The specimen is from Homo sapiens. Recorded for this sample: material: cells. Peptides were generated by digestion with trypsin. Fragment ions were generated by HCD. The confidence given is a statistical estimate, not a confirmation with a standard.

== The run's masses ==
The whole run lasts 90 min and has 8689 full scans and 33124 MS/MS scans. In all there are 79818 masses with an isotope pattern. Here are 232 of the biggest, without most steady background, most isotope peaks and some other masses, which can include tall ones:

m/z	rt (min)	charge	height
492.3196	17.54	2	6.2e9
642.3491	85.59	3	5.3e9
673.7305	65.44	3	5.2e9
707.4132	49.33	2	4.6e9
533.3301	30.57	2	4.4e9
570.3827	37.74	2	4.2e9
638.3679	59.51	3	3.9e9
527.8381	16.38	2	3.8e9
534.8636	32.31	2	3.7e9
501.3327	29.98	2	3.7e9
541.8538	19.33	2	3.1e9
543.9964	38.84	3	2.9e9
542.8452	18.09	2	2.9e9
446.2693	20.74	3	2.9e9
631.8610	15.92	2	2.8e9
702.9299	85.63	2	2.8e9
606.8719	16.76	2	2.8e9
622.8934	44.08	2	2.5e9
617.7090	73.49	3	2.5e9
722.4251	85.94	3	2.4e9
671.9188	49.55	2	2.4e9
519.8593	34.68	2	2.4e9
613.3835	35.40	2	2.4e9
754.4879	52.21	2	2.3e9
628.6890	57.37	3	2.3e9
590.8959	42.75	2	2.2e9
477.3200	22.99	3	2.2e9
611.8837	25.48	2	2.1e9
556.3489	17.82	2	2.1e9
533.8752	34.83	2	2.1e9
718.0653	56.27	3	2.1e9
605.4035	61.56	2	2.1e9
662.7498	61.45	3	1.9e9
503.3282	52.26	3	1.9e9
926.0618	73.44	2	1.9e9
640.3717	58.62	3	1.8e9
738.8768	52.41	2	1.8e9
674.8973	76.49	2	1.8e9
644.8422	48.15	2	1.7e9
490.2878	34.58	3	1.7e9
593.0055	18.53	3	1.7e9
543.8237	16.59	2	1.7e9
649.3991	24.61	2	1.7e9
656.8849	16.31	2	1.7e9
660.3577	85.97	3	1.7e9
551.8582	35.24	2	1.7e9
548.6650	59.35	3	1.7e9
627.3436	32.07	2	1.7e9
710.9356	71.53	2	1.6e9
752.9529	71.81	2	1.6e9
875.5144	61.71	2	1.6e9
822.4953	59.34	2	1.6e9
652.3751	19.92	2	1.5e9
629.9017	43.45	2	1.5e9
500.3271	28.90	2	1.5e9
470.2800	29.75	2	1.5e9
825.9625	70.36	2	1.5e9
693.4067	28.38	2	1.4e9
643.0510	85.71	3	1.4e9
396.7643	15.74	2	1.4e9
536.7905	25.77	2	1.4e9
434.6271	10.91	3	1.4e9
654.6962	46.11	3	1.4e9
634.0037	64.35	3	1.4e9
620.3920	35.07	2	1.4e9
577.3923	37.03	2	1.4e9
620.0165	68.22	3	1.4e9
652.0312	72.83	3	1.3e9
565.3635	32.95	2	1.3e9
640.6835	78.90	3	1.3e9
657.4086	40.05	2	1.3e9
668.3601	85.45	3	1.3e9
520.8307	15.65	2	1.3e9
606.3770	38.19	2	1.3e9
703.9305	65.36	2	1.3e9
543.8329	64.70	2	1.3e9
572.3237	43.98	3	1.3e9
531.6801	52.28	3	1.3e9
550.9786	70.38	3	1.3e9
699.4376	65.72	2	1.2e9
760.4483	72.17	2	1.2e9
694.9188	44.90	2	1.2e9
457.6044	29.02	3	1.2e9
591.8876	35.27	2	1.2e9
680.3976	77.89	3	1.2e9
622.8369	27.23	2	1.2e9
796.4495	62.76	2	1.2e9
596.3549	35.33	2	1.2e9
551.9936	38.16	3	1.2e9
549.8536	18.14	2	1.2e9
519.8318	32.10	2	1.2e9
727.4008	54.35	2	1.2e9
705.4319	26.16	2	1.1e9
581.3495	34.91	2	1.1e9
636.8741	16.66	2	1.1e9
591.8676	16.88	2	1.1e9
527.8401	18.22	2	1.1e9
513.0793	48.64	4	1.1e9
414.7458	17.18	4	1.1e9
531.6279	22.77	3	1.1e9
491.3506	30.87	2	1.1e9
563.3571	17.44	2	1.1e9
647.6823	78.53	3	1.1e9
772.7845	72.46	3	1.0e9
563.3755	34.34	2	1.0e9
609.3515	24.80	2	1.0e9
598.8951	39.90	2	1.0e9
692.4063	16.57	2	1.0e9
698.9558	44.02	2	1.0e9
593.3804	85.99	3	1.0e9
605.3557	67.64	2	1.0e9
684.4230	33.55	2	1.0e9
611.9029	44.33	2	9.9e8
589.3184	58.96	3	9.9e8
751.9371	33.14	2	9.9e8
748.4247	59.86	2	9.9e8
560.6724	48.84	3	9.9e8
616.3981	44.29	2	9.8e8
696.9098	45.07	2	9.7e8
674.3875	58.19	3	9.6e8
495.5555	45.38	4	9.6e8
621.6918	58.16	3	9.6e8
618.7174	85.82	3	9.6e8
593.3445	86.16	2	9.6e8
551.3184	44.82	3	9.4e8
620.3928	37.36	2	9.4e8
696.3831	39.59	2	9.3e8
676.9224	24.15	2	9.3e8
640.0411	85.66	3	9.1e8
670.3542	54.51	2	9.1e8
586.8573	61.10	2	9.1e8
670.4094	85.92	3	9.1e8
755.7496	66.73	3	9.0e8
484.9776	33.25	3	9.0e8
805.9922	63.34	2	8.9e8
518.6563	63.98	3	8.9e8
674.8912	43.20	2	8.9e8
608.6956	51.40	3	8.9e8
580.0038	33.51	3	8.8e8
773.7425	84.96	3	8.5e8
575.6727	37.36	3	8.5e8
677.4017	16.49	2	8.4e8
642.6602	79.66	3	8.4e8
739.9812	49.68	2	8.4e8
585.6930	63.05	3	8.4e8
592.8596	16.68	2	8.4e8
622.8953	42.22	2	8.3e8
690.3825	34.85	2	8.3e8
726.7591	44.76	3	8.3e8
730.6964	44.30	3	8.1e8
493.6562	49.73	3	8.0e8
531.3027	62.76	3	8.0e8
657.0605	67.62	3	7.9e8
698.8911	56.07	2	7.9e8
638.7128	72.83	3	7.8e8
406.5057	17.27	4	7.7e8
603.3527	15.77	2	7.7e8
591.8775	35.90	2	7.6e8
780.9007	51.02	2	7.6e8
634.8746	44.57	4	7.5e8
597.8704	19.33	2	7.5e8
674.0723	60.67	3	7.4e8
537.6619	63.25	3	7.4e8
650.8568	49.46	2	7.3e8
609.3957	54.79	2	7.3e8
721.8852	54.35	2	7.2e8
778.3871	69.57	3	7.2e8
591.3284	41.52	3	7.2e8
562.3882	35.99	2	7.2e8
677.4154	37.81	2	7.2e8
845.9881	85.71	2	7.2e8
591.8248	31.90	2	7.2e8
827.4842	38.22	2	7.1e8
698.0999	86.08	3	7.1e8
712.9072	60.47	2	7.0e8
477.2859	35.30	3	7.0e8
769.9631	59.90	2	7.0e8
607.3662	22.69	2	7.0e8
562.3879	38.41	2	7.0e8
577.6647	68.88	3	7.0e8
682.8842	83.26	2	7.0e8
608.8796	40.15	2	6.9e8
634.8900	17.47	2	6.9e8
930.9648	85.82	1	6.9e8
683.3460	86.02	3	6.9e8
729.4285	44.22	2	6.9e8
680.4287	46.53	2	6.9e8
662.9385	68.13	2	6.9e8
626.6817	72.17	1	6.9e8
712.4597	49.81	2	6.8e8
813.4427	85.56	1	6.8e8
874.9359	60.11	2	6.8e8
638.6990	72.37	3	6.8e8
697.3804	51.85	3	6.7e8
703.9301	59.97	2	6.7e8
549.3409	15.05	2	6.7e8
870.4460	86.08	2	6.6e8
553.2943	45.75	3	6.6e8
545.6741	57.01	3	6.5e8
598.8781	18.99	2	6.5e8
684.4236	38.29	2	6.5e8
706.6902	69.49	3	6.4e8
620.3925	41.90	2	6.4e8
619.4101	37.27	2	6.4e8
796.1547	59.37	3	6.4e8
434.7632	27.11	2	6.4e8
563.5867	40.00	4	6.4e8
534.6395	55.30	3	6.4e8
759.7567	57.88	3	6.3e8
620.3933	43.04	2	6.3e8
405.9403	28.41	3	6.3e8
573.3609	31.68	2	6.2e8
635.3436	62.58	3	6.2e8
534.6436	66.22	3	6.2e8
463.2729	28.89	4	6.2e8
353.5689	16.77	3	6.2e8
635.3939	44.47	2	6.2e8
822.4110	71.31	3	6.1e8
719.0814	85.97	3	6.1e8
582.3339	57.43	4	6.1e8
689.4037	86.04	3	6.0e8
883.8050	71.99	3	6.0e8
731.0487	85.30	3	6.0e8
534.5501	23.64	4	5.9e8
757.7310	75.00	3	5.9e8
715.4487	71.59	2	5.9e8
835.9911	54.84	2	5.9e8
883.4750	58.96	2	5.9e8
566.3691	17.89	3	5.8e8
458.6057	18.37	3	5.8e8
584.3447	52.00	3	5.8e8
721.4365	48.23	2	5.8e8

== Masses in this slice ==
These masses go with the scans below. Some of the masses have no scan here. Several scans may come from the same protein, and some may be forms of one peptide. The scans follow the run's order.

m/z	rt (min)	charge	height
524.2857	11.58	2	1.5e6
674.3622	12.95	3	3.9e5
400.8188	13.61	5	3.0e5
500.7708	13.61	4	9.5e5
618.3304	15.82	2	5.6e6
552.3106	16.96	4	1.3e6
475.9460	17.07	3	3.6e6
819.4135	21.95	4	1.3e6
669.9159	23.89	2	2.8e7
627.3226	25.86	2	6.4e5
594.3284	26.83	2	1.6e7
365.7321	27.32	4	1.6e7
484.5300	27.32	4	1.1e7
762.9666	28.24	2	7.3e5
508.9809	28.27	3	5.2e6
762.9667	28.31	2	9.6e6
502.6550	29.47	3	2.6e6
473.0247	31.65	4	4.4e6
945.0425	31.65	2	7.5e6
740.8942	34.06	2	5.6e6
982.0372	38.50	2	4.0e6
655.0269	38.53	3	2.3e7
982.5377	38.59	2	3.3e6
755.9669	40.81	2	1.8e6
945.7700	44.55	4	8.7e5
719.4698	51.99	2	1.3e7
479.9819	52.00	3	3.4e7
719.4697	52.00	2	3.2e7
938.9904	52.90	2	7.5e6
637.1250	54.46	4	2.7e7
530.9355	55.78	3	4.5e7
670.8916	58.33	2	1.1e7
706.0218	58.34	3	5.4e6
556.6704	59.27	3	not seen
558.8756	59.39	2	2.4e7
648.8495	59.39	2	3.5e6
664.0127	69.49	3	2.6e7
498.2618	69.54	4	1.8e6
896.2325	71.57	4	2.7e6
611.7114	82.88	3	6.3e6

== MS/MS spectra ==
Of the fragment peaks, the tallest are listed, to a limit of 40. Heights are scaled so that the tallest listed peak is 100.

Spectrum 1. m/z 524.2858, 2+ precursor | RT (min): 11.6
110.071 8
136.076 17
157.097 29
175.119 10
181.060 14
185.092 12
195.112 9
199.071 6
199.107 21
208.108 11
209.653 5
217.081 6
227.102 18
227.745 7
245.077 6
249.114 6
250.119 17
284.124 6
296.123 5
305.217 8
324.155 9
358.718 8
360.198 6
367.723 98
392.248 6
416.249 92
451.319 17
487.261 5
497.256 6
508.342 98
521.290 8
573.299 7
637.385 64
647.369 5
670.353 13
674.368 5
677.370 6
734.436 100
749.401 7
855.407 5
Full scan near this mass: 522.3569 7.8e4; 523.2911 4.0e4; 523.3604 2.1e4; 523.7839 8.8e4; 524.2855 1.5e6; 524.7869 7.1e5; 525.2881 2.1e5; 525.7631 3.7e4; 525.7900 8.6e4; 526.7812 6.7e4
Top candidate: (ac)-SSPPEGK(tmtpro)
Confidence: 0.98
Identified fragments: int(SP-CO) at 157.10, int(SP) at 185.09, int(PP) at 195.11, b2-H2O at 199.07, int(PE-CO) at 199.11, b2 at 217.08, int(PE) at 227.10, int(PEG) at 284.12, b3-H2O at 296.12, tag ion at 305.22, int(PPE) at 324.16, y4-H2O^2 at 358.72, y4^2 at 367.72, y5^2 at 416.25, y1 at 451.32, y2 at 508.34, y3 at 637.39, y4 at 734.44

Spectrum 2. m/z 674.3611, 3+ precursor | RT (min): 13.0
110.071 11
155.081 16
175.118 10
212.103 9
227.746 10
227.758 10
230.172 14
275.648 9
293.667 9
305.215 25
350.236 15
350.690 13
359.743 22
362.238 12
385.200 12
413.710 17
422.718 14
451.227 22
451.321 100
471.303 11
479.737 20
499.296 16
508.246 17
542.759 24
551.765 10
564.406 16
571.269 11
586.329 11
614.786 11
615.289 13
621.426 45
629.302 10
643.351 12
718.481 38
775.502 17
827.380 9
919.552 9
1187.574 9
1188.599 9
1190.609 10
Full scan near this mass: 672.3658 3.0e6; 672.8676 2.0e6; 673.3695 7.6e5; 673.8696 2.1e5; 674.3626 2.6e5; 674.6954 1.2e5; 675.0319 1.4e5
Top candidate: (tmtpro)-GHSGGSGGGGSGSGPGIK(tmtpro)
Confidence: 0.99
Identified fragments: imm H at 110.07, int(GP) at 155.08, int(GPG) at 212.10, b3^2 at 293.67, tag ion at 305.22, b5^2 at 350.69, y4^2 at 359.74, b1 at 362.24, b6-H2O^2 at 385.20, b7-H2O^2 at 413.71, b7^2 at 422.72, b8^2 at 451.23, y1 at 451.32, a2 at 471.30, b9^2 at 479.74, b2 at 499.30, b10^2 at 508.25, b11-H2O^2 at 542.76, b11^2 at 551.77, y2 at 564.41, b12-H2O^2 at 571.27, b3 at 586.33, b13-H2O^2 at 614.79, b13-H2O^2 isotope at 615.29, y3 at 621.43, b4 at 643.35, y4 at 718.48, y5 at 775.50, y7 at 919.55

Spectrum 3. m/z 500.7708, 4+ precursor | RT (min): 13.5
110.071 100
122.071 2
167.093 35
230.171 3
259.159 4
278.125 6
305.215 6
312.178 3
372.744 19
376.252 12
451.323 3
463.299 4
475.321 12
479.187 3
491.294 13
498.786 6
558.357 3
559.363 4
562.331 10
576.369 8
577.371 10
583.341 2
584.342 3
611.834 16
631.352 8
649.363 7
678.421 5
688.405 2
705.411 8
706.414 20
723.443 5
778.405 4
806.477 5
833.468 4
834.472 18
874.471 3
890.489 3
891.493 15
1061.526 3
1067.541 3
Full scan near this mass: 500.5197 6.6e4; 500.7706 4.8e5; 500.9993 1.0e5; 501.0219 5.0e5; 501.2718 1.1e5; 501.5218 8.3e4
Top candidate: (tmtpro)-WASEPEHDHRK(tmtpro)
Confidence: 0.99
Identified fragments: imm H at 110.07, tag ion at 305.22, y3^2 at 372.74, y1 at 451.32, a1 at 463.30, int(PEHD) at 479.19, b1 at 491.29, y5^2 at 498.79, b2 at 562.33, y7^2 at 611.83, b3-H2O at 631.35, b3 at 649.36, b4 at 778.41

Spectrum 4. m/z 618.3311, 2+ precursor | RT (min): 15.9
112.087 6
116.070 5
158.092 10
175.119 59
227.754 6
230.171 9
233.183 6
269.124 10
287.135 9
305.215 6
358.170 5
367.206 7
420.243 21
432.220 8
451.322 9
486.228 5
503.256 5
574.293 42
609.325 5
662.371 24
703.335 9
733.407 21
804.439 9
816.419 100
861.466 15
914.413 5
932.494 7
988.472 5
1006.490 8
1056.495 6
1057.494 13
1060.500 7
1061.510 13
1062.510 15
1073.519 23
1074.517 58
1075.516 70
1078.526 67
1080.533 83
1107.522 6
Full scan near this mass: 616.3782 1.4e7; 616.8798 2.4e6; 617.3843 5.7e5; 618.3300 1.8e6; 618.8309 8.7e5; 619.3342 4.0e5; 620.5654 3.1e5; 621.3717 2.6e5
Top candidate: (tmtpro)-DLEAAGAER
Confidence: 0.99
Identified fragments: imm R-NH3 at 112.09, y1-NH3 at 158.09, y1 at 175.12, y2-NH3 at 287.14, tag ion at 305.22, y3-NH3 at 358.17, b1 at 420.24, y4 at 432.22, y5-NH3 at 486.23, y5 at 503.26, y6 at 574.29, parent-H2O^2 at 609.33, b3 at 662.37, y7 at 703.34, b4 at 733.41, b5 at 804.44, y8 at 816.42, b6 at 861.47, b7 at 932.49

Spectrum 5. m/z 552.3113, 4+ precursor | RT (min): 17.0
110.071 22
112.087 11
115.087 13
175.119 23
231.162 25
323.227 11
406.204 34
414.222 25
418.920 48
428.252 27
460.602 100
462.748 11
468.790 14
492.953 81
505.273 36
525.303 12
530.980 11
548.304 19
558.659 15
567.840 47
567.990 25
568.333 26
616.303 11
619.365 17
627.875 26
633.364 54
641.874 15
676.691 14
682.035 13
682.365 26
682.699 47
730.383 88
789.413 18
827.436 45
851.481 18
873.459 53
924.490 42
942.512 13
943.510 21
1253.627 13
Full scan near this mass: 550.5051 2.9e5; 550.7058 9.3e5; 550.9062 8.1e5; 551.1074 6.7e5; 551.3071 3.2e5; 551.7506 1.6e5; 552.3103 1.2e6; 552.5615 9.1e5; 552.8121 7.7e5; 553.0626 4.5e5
Top candidate: (tmtpro)-RPAPARPTMPPPQVSGSR
Confidence: 0.99
Identified fragments: imm R-NH3 at 112.09, y1 at 175.12, b1^2 at 231.16, y4 at 406.20, y8^2 at 414.22, b9^3 at 428.25, b10^3 at 460.60, y9^2 at 462.75, b6-NH3^2 at 468.79, b11^3 at 492.95, y5 at 505.27, b12^3 at 525.30, b8-NH3^2 at 567.84, b13^3 at 567.99, y6-NH3 at 616.30, b9-NH3^2 at 633.36, b9^2 at 641.87, y7 at 730.38, y15^2 at 789.41, y8 at 827.44, b13^2 at 851.48, y17^2 at 873.46, y9 at 924.49, y12 at 1253.63

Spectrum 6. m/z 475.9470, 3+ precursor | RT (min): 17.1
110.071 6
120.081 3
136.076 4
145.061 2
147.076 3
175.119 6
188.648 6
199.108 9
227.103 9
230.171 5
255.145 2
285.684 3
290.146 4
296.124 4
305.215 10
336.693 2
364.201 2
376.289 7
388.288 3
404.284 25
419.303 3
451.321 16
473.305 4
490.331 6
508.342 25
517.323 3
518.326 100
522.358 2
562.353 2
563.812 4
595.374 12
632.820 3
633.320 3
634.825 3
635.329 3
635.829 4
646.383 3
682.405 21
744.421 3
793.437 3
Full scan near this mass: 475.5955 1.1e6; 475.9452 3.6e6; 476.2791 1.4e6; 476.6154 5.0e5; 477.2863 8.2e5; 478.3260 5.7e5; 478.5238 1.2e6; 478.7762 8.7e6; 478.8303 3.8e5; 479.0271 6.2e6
Top candidate: (tmtpro)-VNPESSGK(tmtpro)
Confidence: 0.99
Identified fragments: int(SG) at 145.06, int(PE-CO) at 199.11, int(PE) at 227.10, tag ion at 305.22, a1 at 376.29, b1 at 404.28, y1 at 451.32, a2 at 490.33, y2 at 508.34, b2 at 518.33, y3 at 595.37, y4 at 682.41, b4 at 744.42, y5-H2O at 793.44

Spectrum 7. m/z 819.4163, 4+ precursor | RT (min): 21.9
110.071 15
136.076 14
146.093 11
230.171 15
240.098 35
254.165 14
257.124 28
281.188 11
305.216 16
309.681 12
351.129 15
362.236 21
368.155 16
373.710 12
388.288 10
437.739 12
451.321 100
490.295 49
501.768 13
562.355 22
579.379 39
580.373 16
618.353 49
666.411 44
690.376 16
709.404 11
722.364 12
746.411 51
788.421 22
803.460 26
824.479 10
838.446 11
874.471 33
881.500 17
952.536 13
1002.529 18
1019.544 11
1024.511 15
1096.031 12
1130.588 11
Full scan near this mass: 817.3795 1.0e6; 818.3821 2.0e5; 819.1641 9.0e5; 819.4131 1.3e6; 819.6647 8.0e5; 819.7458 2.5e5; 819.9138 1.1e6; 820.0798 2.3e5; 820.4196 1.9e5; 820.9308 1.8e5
Top candidate: (tmtpro)-GQQQQQQQQGAVGHGYYMAGGTSQK(tmtpro) as its M+1 isotope
Confidence: 0.99
Identified fragments: imm H at 110.07, imm Y at 136.08, int(QQ) at 257.12, tag ion at 305.22, b1 at 362.24, y1 at 451.32, b2 at 490.30, y2-NH3 at 562.36, y2 at 579.38, b3 at 618.35, y3 at 666.41, b4 at 746.41, y5 at 824.48, b5 at 874.47, y6 at 881.50, y7 at 952.54, b6 at 1002.53, b17^2 at 1096.03, b7 at 1130.59

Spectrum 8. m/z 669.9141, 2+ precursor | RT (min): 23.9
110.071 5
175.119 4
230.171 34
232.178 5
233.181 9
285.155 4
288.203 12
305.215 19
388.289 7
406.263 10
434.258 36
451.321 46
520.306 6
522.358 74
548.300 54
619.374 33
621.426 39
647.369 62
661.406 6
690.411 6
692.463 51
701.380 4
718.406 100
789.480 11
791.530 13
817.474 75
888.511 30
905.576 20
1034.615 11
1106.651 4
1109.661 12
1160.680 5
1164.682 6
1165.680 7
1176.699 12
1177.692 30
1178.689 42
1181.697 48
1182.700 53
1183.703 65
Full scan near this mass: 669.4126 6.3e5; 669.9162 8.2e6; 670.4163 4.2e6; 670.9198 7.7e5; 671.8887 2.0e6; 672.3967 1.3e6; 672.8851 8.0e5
Top candidate: (tmtpro)-ENVAVAK(tmtpro)
Confidence: 0.99
Identified fragments: int(NVA) at 285.16, tag ion at 305.22, a1 at 406.26, b1 at 434.26, y1 at 451.32, a2 at 520.31, y2 at 522.36, b2 at 548.30, a3 at 619.37, y3 at 621.43, b3 at 647.37, parent-NH3^2 at 661.41, a4 at 690.41, y4 at 692.46, b4-NH3 at 701.38, b4 at 718.41, a5 at 789.48, y5 at 791.53, b5 at 817.47, b6 at 888.51, y6 at 905.58

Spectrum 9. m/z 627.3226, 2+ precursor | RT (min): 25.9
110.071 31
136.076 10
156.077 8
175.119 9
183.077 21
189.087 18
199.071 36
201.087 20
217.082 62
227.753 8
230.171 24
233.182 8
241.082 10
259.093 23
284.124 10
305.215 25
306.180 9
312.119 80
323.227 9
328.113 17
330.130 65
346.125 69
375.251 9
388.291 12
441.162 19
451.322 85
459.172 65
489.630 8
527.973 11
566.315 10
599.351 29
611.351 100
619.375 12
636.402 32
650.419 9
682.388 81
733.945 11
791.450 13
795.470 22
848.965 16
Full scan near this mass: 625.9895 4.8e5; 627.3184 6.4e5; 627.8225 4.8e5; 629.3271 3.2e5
Top candidate: (ac)-ASEELAC(cam)K(tmtpro)
Confidence: 0.99
Identified fragments: b2-H2O at 183.08, int(SE-CO) at 189.09, int(SE-H2O) at 199.07, b2 at 201.09, int(SE) at 217.08, int(EE-H2O) at 241.08, int(EE) at 259.09, tag ion at 305.22, b3-H2O at 312.12, int(SEE-H2O) at 328.11, b3 at 330.13, int(SEE) at 346.13, b4-H2O at 441.16, y1 at 451.32, b4 at 459.17, y2 at 611.35, y3 at 682.39, y4 at 795.47

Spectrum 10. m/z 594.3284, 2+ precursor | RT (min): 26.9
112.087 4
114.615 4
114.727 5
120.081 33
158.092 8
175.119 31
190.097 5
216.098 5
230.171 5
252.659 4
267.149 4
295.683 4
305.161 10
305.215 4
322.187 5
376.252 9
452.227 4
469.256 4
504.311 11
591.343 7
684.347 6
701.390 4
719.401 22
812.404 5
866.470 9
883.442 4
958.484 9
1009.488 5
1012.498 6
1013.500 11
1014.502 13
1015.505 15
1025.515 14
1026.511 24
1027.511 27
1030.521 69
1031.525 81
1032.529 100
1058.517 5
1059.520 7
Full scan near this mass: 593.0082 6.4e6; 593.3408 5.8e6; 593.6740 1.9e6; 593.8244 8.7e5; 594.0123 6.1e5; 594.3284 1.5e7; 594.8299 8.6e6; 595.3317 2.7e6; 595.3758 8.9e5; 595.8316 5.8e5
Top candidate: (tmtpro)-AQSQFFR
Confidence: 0.99
Identified fragments: imm R-NH3 at 112.09, imm F at 120.08, y1-NH3 at 158.09, y1 at 175.12, y2-NH3 at 305.16, tag ion at 305.22, y2 at 322.19, b1 at 376.25, y3-NH3 at 452.23, y3 at 469.26, b2 at 504.31, b3 at 591.34, y5 at 684.35, b4-H2O at 701.39, b4 at 719.40, y6 at 812.40, b5 at 866.47

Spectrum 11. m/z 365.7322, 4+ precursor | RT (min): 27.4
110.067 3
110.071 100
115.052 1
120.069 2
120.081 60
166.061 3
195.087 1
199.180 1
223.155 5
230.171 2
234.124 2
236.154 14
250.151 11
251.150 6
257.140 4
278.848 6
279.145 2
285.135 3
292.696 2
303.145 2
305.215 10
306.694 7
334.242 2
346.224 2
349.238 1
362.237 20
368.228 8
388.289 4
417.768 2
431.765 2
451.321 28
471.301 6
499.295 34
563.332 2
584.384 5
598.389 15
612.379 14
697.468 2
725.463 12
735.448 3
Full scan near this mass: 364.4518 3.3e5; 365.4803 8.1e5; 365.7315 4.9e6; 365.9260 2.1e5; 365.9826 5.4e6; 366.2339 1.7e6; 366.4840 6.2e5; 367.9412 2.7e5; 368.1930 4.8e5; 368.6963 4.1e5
Top candidate: (tmtpro)-GHIIHFK(tmtpro)
Confidence: 0.99
Identified fragments: imm H at 110.07, imm F at 120.08, int(HI-CO) at 223.16, b2^2 at 250.15, int(HI) at 251.15, int(HF-CO) at 257.14, int(HF) at 285.14, tag ion at 305.22, b3^2 at 306.69, a1 at 334.24, b1 at 362.24, y3^2 at 368.23, b5^2 at 431.77, y1 at 451.32, a2 at 471.30, b2 at 499.30, a3 at 584.38, y2 at 598.39, b3 at 612.38, a4 at 697.47, b4 at 725.46, y3 at 735.45

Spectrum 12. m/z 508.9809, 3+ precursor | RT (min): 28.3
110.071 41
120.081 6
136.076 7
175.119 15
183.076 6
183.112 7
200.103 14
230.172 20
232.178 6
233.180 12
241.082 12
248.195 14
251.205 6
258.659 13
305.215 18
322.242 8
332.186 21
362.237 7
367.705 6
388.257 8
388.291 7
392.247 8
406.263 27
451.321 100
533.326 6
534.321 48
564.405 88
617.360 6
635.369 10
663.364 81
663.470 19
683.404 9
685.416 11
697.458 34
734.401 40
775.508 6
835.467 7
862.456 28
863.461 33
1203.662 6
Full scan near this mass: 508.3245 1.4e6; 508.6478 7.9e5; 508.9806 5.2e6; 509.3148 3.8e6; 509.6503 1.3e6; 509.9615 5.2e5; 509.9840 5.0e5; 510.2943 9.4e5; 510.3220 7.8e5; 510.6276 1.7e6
Top candidate: (tmtpro)-TQEAQVLK(tmtpro)
Confidence: 0.99
Identified fragments: int(AQ) at 200.10, tag ion at 305.22, b1 at 406.26, y1 at 451.32, b2 at 534.32, y2 at 564.41, a3 at 635.37, b3 at 663.36, y3 at 663.47, b4 at 734.40, b5 at 862.46

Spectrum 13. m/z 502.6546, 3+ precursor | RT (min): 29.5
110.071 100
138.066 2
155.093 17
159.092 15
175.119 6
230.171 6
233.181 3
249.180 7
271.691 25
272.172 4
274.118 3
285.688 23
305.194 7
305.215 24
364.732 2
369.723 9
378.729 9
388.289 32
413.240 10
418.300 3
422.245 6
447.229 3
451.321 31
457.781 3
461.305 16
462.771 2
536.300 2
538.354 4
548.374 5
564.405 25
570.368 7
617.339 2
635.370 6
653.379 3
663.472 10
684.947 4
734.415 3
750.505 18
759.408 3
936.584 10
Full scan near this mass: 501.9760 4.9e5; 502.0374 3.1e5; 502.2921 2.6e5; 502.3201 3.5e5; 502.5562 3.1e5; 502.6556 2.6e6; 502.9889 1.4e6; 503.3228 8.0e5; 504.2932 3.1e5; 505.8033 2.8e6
Top candidate: HK(tmtpro)WSVLK(tmtpro)
Confidence: 0.99
Identified fragments: imm H at 110.07, imm W at 159.09, int(WS) at 274.12, b2^2 at 285.69, tag ion at 305.22, b3-H2O^2 at 369.72, b3^2 at 378.73, b4-H2O^2 at 413.24, b4^2 at 422.25, y1 at 451.32, b5-H2O^2 at 462.77, y2 at 564.41, b2 at 570.37, y3 at 663.47, y6^2 at 684.95, y4 at 750.51, y5 at 936.58

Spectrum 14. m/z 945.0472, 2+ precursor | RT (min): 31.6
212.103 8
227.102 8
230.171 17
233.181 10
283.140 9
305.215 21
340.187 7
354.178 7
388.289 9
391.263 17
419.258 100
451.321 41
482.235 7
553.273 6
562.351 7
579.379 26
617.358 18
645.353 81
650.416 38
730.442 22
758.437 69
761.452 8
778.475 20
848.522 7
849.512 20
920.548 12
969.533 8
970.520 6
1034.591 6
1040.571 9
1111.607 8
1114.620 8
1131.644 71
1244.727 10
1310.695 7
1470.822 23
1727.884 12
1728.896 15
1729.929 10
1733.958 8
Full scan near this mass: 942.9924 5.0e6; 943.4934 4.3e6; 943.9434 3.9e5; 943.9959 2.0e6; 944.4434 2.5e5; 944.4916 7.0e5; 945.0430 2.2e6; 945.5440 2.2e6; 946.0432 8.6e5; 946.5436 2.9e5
Top candidate: (tmtpro)-NPELPNAAQAQK(tmtpro)
Confidence: 0.90
Identified fragments: int(PN) at 212.10, int(PE) at 227.10, int(PNA) at 283.14, tag ion at 305.22, int(PEL) at 340.19, int(PNAA) at 354.18, a1 at 391.26, b1 at 419.26, y1 at 451.32, int(PNAAQ) at 482.24, int(PNAAQA) at 553.27, y2-NH3 at 562.35, y2 at 579.38, a3 at 617.36, b3 at 645.35, y3 at 650.42, a4 at 730.44, b4 at 758.44, y4-NH3 at 761.45, y4 at 778.48, y5 at 849.51, y6 at 920.55, b6 at 969.53, y7 at 1034.59, b7 at 1040.57, b8 at 1111.61, y8-NH3 at 1114.62, y8 at 1131.64, y9 at 1244.73, b10 at 1310.70, y11 at 1470.82

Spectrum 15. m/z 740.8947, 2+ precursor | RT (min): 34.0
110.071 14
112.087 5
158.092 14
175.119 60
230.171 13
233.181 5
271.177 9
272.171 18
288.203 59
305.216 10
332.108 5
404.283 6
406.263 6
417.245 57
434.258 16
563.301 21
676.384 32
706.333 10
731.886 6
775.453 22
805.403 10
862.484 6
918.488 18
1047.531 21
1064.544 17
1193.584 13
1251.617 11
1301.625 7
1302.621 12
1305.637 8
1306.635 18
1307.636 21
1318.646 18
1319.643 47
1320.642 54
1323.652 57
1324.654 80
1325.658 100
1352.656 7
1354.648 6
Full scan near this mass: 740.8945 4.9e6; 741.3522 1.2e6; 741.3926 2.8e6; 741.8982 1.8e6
Top candidate: (tmtpro)-EELVSSDELR
Confidence: 0.99
Identified fragments: imm R-NH3 at 112.09, y1-NH3 at 158.09, y1 at 175.12, y2-NH3 at 271.18, y2 at 288.20, tag ion at 305.22, int(SDE) at 332.11, a1 at 406.26, y3 at 417.25, b1 at 434.26, b2 at 563.30, b3 at 676.38, y6 at 706.33, parent-H2O^2 at 731.89, b4 at 775.45, y7 at 805.40, b5 at 862.48, y8 at 918.49, y9 at 1047.53, b7 at 1064.54, b8 at 1193.58

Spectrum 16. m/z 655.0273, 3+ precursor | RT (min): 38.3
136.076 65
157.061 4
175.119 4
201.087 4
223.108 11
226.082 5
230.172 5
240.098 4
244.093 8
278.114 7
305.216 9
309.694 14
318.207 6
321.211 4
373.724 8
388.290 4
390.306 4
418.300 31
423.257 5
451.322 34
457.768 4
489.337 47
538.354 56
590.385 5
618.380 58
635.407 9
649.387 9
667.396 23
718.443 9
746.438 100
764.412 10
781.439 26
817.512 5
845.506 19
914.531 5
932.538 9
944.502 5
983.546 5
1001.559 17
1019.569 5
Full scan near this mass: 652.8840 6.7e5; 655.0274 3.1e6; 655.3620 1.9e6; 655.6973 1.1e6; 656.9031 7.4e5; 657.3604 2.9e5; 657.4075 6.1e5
Top candidate: (tmtpro)-LAEQVSSYNESK(tmtpro)
Confidence: 0.99
Identified fragments: imm Y at 136.08, int(AE) at 201.09, int(NE-H2O) at 226.08, int(NE) at 244.09, int(YN) at 278.11, tag ion at 305.22, a1 at 390.31, b1 at 418.30, y1 at 451.32, b2 at 489.34, y2 at 538.35, a3 at 590.39, b3 at 618.38, y3-H2O at 649.39, y3 at 667.40, a4 at 718.44, b4 at 746.44, y4-NH3 at 764.41, y4 at 781.44, a5 at 817.51, b5 at 845.51, b6-H2O at 914.53, b6 at 932.54, y5 at 944.50, b7-H2O at 1001.56, b7 at 1019.57

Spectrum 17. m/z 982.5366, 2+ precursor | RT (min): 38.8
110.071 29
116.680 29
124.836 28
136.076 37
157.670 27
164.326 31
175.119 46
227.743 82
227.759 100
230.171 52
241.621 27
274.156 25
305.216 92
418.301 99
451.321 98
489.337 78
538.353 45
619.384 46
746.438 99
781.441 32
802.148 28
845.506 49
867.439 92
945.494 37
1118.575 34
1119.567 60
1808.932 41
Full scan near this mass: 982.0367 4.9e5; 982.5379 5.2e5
Top candidate: (tmtpro)-LAEQVSSYNESK(tmtpro) as its M+1 isotope
Confidence: 0.99
Identified fragments: imm Y at 136.08, tag ion at 305.22, b1 at 418.30, y1 at 451.32, b2 at 489.34, y2 at 538.35, b4 at 746.44, y4 at 781.44, b5 at 845.51, y7 at 1118.58

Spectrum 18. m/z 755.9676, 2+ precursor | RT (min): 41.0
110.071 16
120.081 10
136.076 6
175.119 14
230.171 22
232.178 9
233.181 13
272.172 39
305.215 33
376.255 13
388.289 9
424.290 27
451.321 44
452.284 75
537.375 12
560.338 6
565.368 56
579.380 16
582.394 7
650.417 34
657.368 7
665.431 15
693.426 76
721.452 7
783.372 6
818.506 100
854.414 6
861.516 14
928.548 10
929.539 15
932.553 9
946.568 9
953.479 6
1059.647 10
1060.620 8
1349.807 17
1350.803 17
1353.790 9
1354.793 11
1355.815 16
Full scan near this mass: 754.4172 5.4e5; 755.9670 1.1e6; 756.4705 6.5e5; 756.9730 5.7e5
Top candidate: (tmtpro)-FIQPAAQK(tmtpro)
Confidence: 0.99
Identified fragments: imm F at 120.08, tag ion at 305.22, a1 at 424.29, y1 at 451.32, b1 at 452.28, a2 at 537.38, b2 at 565.37, y2 at 579.38, y3 at 650.42, a3 at 665.43, b3 at 693.43, y4 at 721.45, y5 at 818.51, b5 at 861.52, y6-NH3 at 929.54, b6 at 932.55, y6 at 946.57, y7 at 1059.65, b7 at 1060.62

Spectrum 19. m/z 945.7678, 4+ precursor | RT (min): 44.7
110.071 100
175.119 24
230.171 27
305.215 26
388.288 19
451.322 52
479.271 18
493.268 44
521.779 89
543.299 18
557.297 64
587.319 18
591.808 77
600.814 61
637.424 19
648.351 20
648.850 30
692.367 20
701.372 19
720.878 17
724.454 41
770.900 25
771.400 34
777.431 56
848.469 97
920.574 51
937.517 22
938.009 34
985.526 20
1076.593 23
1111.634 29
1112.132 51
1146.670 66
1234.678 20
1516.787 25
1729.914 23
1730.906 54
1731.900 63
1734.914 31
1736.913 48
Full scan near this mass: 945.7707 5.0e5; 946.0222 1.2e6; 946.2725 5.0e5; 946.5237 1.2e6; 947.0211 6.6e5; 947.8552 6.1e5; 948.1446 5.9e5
Top candidate: (tmtpro)-ETLEAHGASISGTPEATTSGK(tmtpro)PEPVSSVK(tmtpro)
Confidence: 0.90
Identified fragments: imm H at 110.07, tag ion at 305.22, y1 at 451.32, b6^2 at 493.27, b7^2 at 521.78, b8^2 at 557.30, b9-H2O^2 at 591.81, b9^2 at 600.81, y3 at 637.42, b10-H2O^2 at 648.35, b10-H2O^2 isotope at 648.85, y4 at 724.45, b13-H2O^2 at 770.90, b13-H2O^2 isotope at 771.40, b4 at 777.43, b5 at 848.47, y6 at 920.57, b6 at 985.53, y16^2 at 1111.63, y16^2 isotope at 1112.13, y8 at 1146.67

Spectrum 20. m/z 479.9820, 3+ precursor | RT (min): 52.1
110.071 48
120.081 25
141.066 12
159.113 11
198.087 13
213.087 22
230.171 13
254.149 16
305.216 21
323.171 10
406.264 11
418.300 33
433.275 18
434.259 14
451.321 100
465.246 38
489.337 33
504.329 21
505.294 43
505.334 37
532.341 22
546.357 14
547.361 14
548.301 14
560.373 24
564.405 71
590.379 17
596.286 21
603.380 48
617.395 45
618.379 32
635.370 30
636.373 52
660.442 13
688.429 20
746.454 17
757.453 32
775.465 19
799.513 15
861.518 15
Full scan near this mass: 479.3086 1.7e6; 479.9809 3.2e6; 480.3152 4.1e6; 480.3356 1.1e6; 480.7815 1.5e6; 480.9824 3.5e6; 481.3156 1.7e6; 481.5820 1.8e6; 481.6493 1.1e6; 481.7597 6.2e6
Top candidate: (tmtpro)-LAAGASVLK(tmtpro)
Confidence: 0.99
Identified fragments: tag ion at 305.22, b1 at 418.30, y1 at 451.32, b2 at 489.34, b3 at 560.37, y2 at 564.41, b4 at 617.40, a5 at 660.44, b5 at 688.43, b6-H2O at 757.45, b6 at 775.47

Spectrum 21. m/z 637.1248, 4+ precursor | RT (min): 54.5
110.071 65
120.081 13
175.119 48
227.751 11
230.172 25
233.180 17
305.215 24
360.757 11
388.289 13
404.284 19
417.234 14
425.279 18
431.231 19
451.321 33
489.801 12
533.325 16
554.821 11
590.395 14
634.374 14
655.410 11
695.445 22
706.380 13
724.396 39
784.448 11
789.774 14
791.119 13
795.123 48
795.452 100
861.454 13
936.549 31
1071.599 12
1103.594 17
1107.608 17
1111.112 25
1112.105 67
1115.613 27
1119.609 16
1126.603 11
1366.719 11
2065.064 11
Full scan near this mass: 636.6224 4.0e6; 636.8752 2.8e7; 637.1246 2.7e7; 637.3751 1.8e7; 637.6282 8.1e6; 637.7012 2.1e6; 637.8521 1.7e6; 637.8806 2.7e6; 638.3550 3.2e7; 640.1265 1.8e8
Top candidate: (tmtpro)-VETLK(tmtpro)EEEEELK(tmtpro)R as its M+1 isotope
Confidence: 0.99
Identified fragments: y1 at 175.12, tag ion at 305.22, y3^2 at 360.76, b1 at 404.28, y4^2 at 425.28, y5^2 at 489.80, b2 at 533.33, b3 at 634.37

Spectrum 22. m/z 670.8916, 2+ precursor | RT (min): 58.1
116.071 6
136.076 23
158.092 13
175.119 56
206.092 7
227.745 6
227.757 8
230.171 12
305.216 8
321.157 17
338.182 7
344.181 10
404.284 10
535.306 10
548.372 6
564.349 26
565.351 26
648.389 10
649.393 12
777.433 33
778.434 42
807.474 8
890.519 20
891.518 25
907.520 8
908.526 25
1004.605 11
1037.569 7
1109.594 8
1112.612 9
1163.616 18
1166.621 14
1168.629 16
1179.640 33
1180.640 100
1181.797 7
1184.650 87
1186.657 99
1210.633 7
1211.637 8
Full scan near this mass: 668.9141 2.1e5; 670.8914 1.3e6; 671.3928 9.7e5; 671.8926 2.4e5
Top candidate: (tmtpro)-ETLELLYR
Confidence: 0.99
Identified fragments: imm Y at 136.08, y1-NH3 at 158.09, y1 at 175.12, tag ion at 305.22, y2-NH3 at 321.16, y2 at 338.18, int(TLE) at 344.18, b2 at 535.31, y4 at 564.35, b3 at 648.39, b4 at 777.43, b5 at 890.52, y7 at 907.52

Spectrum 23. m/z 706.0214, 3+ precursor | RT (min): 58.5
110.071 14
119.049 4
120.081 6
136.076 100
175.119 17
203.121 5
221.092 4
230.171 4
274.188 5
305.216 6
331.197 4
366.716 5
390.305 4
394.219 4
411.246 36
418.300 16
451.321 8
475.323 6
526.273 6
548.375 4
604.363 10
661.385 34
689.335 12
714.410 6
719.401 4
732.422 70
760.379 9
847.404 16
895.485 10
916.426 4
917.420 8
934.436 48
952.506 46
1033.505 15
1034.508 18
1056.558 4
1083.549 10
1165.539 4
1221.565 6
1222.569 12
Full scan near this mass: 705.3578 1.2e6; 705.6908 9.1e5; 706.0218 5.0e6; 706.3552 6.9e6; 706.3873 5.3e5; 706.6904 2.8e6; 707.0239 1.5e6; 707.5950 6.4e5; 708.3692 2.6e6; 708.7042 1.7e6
Top candidate: (tmtpro)-IGEGAYGMVSSAYDHVR
Confidence: 0.99
Identified fragments: imm H at 110.07, imm Y at 136.08, y1 at 175.12, int(YG) at 221.09, y2 at 274.19, tag ion at 305.22, a1 at 390.31, y3-NH3 at 394.22, y3 at 411.25, b1 at 418.30, b2 at 475.32, y4 at 526.27, b3 at 604.36, b4 at 661.39, y5 at 689.34, b5-H2O at 714.41, b5 at 732.42, y6 at 760.38, y7 at 847.40, b6 at 895.49, y8-H2O at 916.43, y8-NH3 at 917.42, y8 at 934.44, b7 at 952.51, y9 at 1033.51, y9 isotope at 1034.51, b8 at 1083.55, y11 at 1221.57

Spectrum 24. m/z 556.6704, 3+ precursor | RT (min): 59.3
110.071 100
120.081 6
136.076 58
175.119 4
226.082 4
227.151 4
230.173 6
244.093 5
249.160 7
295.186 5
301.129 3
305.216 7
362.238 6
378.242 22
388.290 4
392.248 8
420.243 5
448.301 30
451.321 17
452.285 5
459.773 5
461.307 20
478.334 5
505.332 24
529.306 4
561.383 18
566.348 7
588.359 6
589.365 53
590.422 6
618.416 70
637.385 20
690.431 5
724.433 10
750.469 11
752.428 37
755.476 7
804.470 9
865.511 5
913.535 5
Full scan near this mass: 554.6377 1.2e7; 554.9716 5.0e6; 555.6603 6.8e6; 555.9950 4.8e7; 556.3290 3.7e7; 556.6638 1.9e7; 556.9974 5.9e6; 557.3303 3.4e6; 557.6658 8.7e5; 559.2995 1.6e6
Top candidate: (tmtpro)-SILHYIADK(tmtpro)
Confidence: 0.99
Identified fragments: imm H at 110.07, imm Y at 136.08, int(HY) at 301.13, tag ion at 305.22, b4^2 at 378.24, b1 at 392.25, y1 at 451.32, b5^2 at 459.77, b2 at 505.33, y2 at 566.35, a3 at 590.42, b3 at 618.42, y3 at 637.39, y4 at 750.47, b4 at 755.48, y5 at 913.54

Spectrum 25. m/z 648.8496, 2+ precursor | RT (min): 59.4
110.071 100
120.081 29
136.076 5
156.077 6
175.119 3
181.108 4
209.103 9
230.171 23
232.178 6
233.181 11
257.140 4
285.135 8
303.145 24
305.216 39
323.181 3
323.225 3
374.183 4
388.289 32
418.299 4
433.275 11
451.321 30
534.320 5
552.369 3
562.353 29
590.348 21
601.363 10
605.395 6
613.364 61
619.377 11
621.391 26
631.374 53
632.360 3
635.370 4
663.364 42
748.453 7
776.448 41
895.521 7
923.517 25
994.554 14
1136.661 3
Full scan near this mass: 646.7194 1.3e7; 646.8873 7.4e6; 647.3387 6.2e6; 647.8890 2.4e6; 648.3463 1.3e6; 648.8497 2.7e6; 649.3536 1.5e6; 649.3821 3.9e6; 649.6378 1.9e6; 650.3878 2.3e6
Top candidate: (tmtpro)-QTELFAHF
Confidence: 0.99
Identified fragments: imm H at 110.07, imm F at 120.08, int(AH-CO) at 181.11, int(AH) at 209.10, y2-H2O at 285.14, y2 at 303.15, tag ion at 305.22, y3 at 374.18, b1 at 433.28, b2 at 534.32, a3 at 635.37, b3 at 663.36, a4 at 748.45, b4 at 776.45, a5 at 895.52, b5 at 923.52, b6 at 994.55

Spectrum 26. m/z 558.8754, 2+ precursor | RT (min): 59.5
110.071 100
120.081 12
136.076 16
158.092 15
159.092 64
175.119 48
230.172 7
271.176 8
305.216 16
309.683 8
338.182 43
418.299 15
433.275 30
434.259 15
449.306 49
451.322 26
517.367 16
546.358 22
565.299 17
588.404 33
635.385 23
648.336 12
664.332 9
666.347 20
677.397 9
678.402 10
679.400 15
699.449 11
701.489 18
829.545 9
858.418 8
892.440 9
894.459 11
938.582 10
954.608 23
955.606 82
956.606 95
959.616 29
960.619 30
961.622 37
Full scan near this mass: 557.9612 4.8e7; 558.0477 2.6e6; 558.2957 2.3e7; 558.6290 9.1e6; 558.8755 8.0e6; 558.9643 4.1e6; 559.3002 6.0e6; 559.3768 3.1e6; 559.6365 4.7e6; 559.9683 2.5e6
Top candidate: (tmtpro)-LVALQLR
Confidence: 0.99
Identified fragments: y1-NH3 at 158.09, y1 at 175.12, y2-NH3 at 271.18, tag ion at 305.22, b1 at 418.30, b2 at 517.37, b3 at 588.40, y6 at 699.45, b4 at 701.49, b5 at 829.55

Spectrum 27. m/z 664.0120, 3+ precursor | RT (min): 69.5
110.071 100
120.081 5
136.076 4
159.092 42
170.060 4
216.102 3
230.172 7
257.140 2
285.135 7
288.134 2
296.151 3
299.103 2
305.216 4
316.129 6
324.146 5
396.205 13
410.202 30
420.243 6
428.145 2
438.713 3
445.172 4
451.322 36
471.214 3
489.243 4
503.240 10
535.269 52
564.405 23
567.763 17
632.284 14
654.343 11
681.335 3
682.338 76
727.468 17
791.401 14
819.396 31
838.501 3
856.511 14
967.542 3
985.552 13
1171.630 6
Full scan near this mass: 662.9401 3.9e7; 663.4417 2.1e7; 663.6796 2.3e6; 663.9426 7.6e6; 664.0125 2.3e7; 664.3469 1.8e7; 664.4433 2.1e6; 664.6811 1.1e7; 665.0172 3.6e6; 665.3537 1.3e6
Top candidate: (tmtpro)-DDFHWEEYLK(tmtpro)
Confidence: 0.99
Identified fragments: imm H at 110.07, imm F at 120.08, imm Y at 136.08, imm W at 159.09, int(FH-CO) at 257.14, int(FH) at 285.14, int(WE-CO) at 288.13, int(HW-CO) at 296.15, tag ion at 305.22, int(WE) at 316.13, int(HW) at 324.15, b4^2 at 410.20, b1 at 420.24, int(WEE) at 445.17, y1 at 451.32, int(FHW) at 471.21, b5^2 at 503.24, b2 at 535.27, y2 at 564.41, b6^2 at 567.76, b7^2 at 632.28, a3 at 654.34, b3 at 682.34, y3 at 727.47, a4 at 791.40, b4 at 819.40, y4-H2O at 838.50, y4 at 856.51, y5-H2O at 967.54, y5 at 985.55, y6 at 1171.63

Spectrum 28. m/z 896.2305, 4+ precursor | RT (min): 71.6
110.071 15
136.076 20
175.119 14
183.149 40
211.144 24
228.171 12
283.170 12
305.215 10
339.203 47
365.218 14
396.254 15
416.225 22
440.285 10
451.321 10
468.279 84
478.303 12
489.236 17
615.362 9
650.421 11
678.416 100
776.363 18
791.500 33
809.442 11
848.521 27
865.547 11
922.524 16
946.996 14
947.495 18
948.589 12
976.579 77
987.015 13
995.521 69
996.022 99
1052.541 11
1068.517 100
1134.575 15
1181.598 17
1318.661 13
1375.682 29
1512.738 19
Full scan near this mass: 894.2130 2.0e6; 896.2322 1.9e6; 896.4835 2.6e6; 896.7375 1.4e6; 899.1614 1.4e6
Top candidate: (tmtpro)-YPLLGQPLQYN(deam)PPAVLHGHIPNQQGQPGSR
Confidence: 0.50
Lower-ranked matches: (tmtpro)-YPLLGQPLQYNPPAVLHGHIPNQQGQPGSR as its M+1 isotope - 0.20; (tmtpro)-YPLLGQPLQ(deam)YNPPAVLHGHIPNQQGQPGSR - 0.20
Either deamidation, or the instrument picked a heavier isotope.
Identified fragments for the leading candidate: imm H at 110.07, imm Y at 136.08, y1 at 175.12, int(PL-CO) at 183.15, int(PL) at 211.14, tag ion at 305.22, int(QPL) at 339.20, int(PPAV) at 365.22, y4 at 416.23, a1 at 440.29, b1 at 468.28, int(PPAVL) at 478.30, int(PPAVLH) at 615.36, a3 at 650.42, b3 at 678.42, b4 at 791.50, b5 at 848.52, y18^2 at 947.00, y18^2 isotope at 947.50, a6 at 948.59, b6 at 976.58, y19-NH3^2 at 987.02, y19^2 at 995.52, y19^2 isotope at 996.02, y10 at 1068.52, y21^2 at 1134.58, y11 at 1181.60, y12 at 1318.66, y13 at 1375.68, y14 at 1512.74

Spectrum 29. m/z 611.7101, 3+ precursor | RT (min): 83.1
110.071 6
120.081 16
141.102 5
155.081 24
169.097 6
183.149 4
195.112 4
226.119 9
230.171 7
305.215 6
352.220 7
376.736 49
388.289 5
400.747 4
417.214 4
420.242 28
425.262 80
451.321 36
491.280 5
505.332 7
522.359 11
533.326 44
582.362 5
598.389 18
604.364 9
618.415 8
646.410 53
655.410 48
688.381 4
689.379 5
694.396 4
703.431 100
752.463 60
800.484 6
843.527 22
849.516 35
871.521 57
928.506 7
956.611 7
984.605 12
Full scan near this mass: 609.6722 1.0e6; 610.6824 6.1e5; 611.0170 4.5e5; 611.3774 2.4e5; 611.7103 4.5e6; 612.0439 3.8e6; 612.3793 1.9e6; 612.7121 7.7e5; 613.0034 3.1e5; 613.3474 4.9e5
Top candidate: (tmtpro)-DLIGPALPPGFK(tmtpro)
Confidence: 0.99
Identified fragments: imm F at 120.08, int(PA-CO) at 141.10, int(GP) at 155.08, int(PA) at 169.10, int(PP) at 195.11, int(GPA) at 226.12, tag ion at 305.22, y4^2 at 376.74, b1 at 420.24, y5^2 at 425.26, y1 at 451.32, a2 at 505.33, b2 at 533.33, y2 at 598.39, a3 at 618.42, b3 at 646.41, y3 at 655.41, b4 at 703.43, y4 at 752.46, b5 at 800.48, a6 at 843.53, y5 at 849.52, b6 at 871.52, a7 at 956.61, b7 at 984.61

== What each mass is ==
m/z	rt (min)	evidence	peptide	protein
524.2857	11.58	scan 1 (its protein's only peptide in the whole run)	(ac)-SSPPEGK(tmtpro)	DAP (rests on one peptide)
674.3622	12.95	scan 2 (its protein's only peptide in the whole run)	(tmtpro)-GHSGGSGGGGSGSGPGIK(tmtpro)	FNDC3B (rests on one peptide)
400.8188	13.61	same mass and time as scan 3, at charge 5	(tmtpro)-WASEPEHDHRK(tmtpro)	CYC1
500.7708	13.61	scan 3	(tmtpro)-WASEPEHDHRK(tmtpro)	CYC1
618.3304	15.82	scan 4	(tmtpro)-DLEAAGAER	GPRIN1
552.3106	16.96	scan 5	(tmtpro)-RPAPARPTMPPPQVSGSR	SH3BP1
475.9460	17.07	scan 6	(tmtpro)-VNPESSGK(tmtpro)	GPRIN1
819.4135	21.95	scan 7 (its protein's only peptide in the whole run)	(tmtpro)-GQQQQQQQQGAVGHGYYMAGGTSQK(tmtpro) as its M+1 isotope	AMOTL1 (rests on one peptide)
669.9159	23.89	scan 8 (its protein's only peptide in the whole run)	(tmtpro)-ENVAVAK(tmtpro)	SDE2 (rests on one peptide)
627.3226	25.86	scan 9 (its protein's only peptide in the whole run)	(ac)-ASEELAC(cam)K(tmtpro)	EFHD1 (rests on one peptide)
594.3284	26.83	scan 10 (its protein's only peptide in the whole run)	(tmtpro)-AQSQFFR	AMOTL1 (rests on one peptide)
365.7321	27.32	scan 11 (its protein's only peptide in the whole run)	(tmtpro)-GHIIHFK(tmtpro)	MAP3K20 (rests on one peptide)
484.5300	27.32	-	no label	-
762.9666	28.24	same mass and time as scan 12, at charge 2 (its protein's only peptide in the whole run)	(tmtpro)-TQEAQVLK(tmtpro)	STMN3 (rests on one peptide)
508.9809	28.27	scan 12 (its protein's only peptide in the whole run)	(tmtpro)-TQEAQVLK(tmtpro)	STMN3 (rests on one peptide)
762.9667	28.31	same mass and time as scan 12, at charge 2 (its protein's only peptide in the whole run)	(tmtpro)-TQEAQVLK(tmtpro)	STMN3 (rests on one peptide)
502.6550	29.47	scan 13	HK(tmtpro)WSVLK(tmtpro)	CYC1
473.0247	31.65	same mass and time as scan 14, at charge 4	(tmtpro)-NPELPNAAQAQK(tmtpro)	SMARCA5
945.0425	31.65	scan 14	(tmtpro)-NPELPNAAQAQK(tmtpro)	SMARCA5
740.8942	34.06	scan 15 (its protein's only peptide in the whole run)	(tmtpro)-EELVSSDELR	OXR1 (rests on one peptide)
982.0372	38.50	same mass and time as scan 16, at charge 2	(tmtpro)-LAEQVSSYNESK(tmtpro)	GPALPP1
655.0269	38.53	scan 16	(tmtpro)-LAEQVSSYNESK(tmtpro)	GPALPP1
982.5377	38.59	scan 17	(tmtpro)-LAEQVSSYNESK(tmtpro) as its M+1 isotope	GPALPP1
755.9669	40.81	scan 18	(tmtpro)-FIQPAAQK(tmtpro)	SMARCA5
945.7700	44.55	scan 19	(tmtpro)-ETLEAHGASISGTPEATTSGK(tmtpro)PEPVSSVK(tmtpro)	GPRIN1
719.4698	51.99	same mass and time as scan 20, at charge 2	(tmtpro)-LAAGASVLK(tmtpro)	SH3BP1 (or a close relative)
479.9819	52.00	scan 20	(tmtpro)-LAAGASVLK(tmtpro)	SH3BP1 (or a close relative)
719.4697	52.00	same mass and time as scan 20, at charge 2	(tmtpro)-LAAGASVLK(tmtpro)	SH3BP1 (or a close relative)
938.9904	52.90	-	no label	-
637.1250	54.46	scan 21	(tmtpro)-VETLK(tmtpro)EEEEELK(tmtpro)R as its M+1 isotope	SH3BP1 (or a close relative)
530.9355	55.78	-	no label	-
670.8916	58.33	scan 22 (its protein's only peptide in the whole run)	(tmtpro)-ETLELLYR	AP4E1 (rests on one peptide)
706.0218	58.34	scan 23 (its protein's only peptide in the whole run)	(tmtpro)-IGEGAYGMVSSAYDHVR	MAPK3 (rests on one peptide)
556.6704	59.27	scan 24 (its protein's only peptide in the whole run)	(tmtpro)-SILHYIADK(tmtpro)	GSTA4 (rests on one peptide)
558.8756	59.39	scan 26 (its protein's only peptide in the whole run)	(tmtpro)-LVALQLR	PSMG2 (rests on one peptide)
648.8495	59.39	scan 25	(tmtpro)-QTELFAHF	SMARCA5 (or a close relative)
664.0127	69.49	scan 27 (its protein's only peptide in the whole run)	(tmtpro)-DDFHWEEYLK(tmtpro)	SCML2 (rests on one peptide)
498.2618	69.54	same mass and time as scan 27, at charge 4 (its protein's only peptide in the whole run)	(tmtpro)-DDFHWEEYLK(tmtpro)	SCML2 (rests on one peptide)
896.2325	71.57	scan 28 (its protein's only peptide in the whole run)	(tmtpro)-YPLLGQPLQYN(deam)PPAVLHGHIPNQQGQPGSR (uncertain)	R3HDM1 (rests on one peptide)
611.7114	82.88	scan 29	(tmtpro)-DLIGPALPPGFK(tmtpro)	GPALPP1

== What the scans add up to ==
- Scans 3 and 13: 2 peptides of Cytochrome c1, heme protein, mitochondrial (CYC1, P08574). These scans cover residues 276-286 and 309-315 of its 325 residues.
- Scans 4, 6 and 19: 3 peptides of G protein-regulated inducer of neurite outgrowth 1 (GPRIN1, Q7Z2K8). These scans cover residues 108-136, 479-486 and 767-775 of its 1008 residues.
- Scans 5, 20 and 21: 3 peptides of SH3 domain-binding protein 1 (SH3BP1, Q9Y3L3). These scans cover residues 188-200, 313-321 and 567-584 of its 701 residues. 2 of the peptides could also come from a close relative.
- Scans 7 and 10: 2 peptides of Angiomotin-like protein 1 (AMOTL1, Q8IY63). These scans cover residues 196-227 of its 956 residues.
- Scans 14, 18 and 25: 3 peptides of SWI/SNF-related matrix-associated actin-dependent regulator of chromatin subfamily A member 5 (SMARCA5, O60264). These scans cover residues 98-112 and 803-814 of its 1052 residues. 1 of the peptides could also come from a close relative.
- Scans 16, 17 and 29: 2 peptides of GPALPP motifs-containing protein 1 (GPALPP1, Q8IXQ4). These scans cover residues 4-15 and 260-271 of its 340 residues.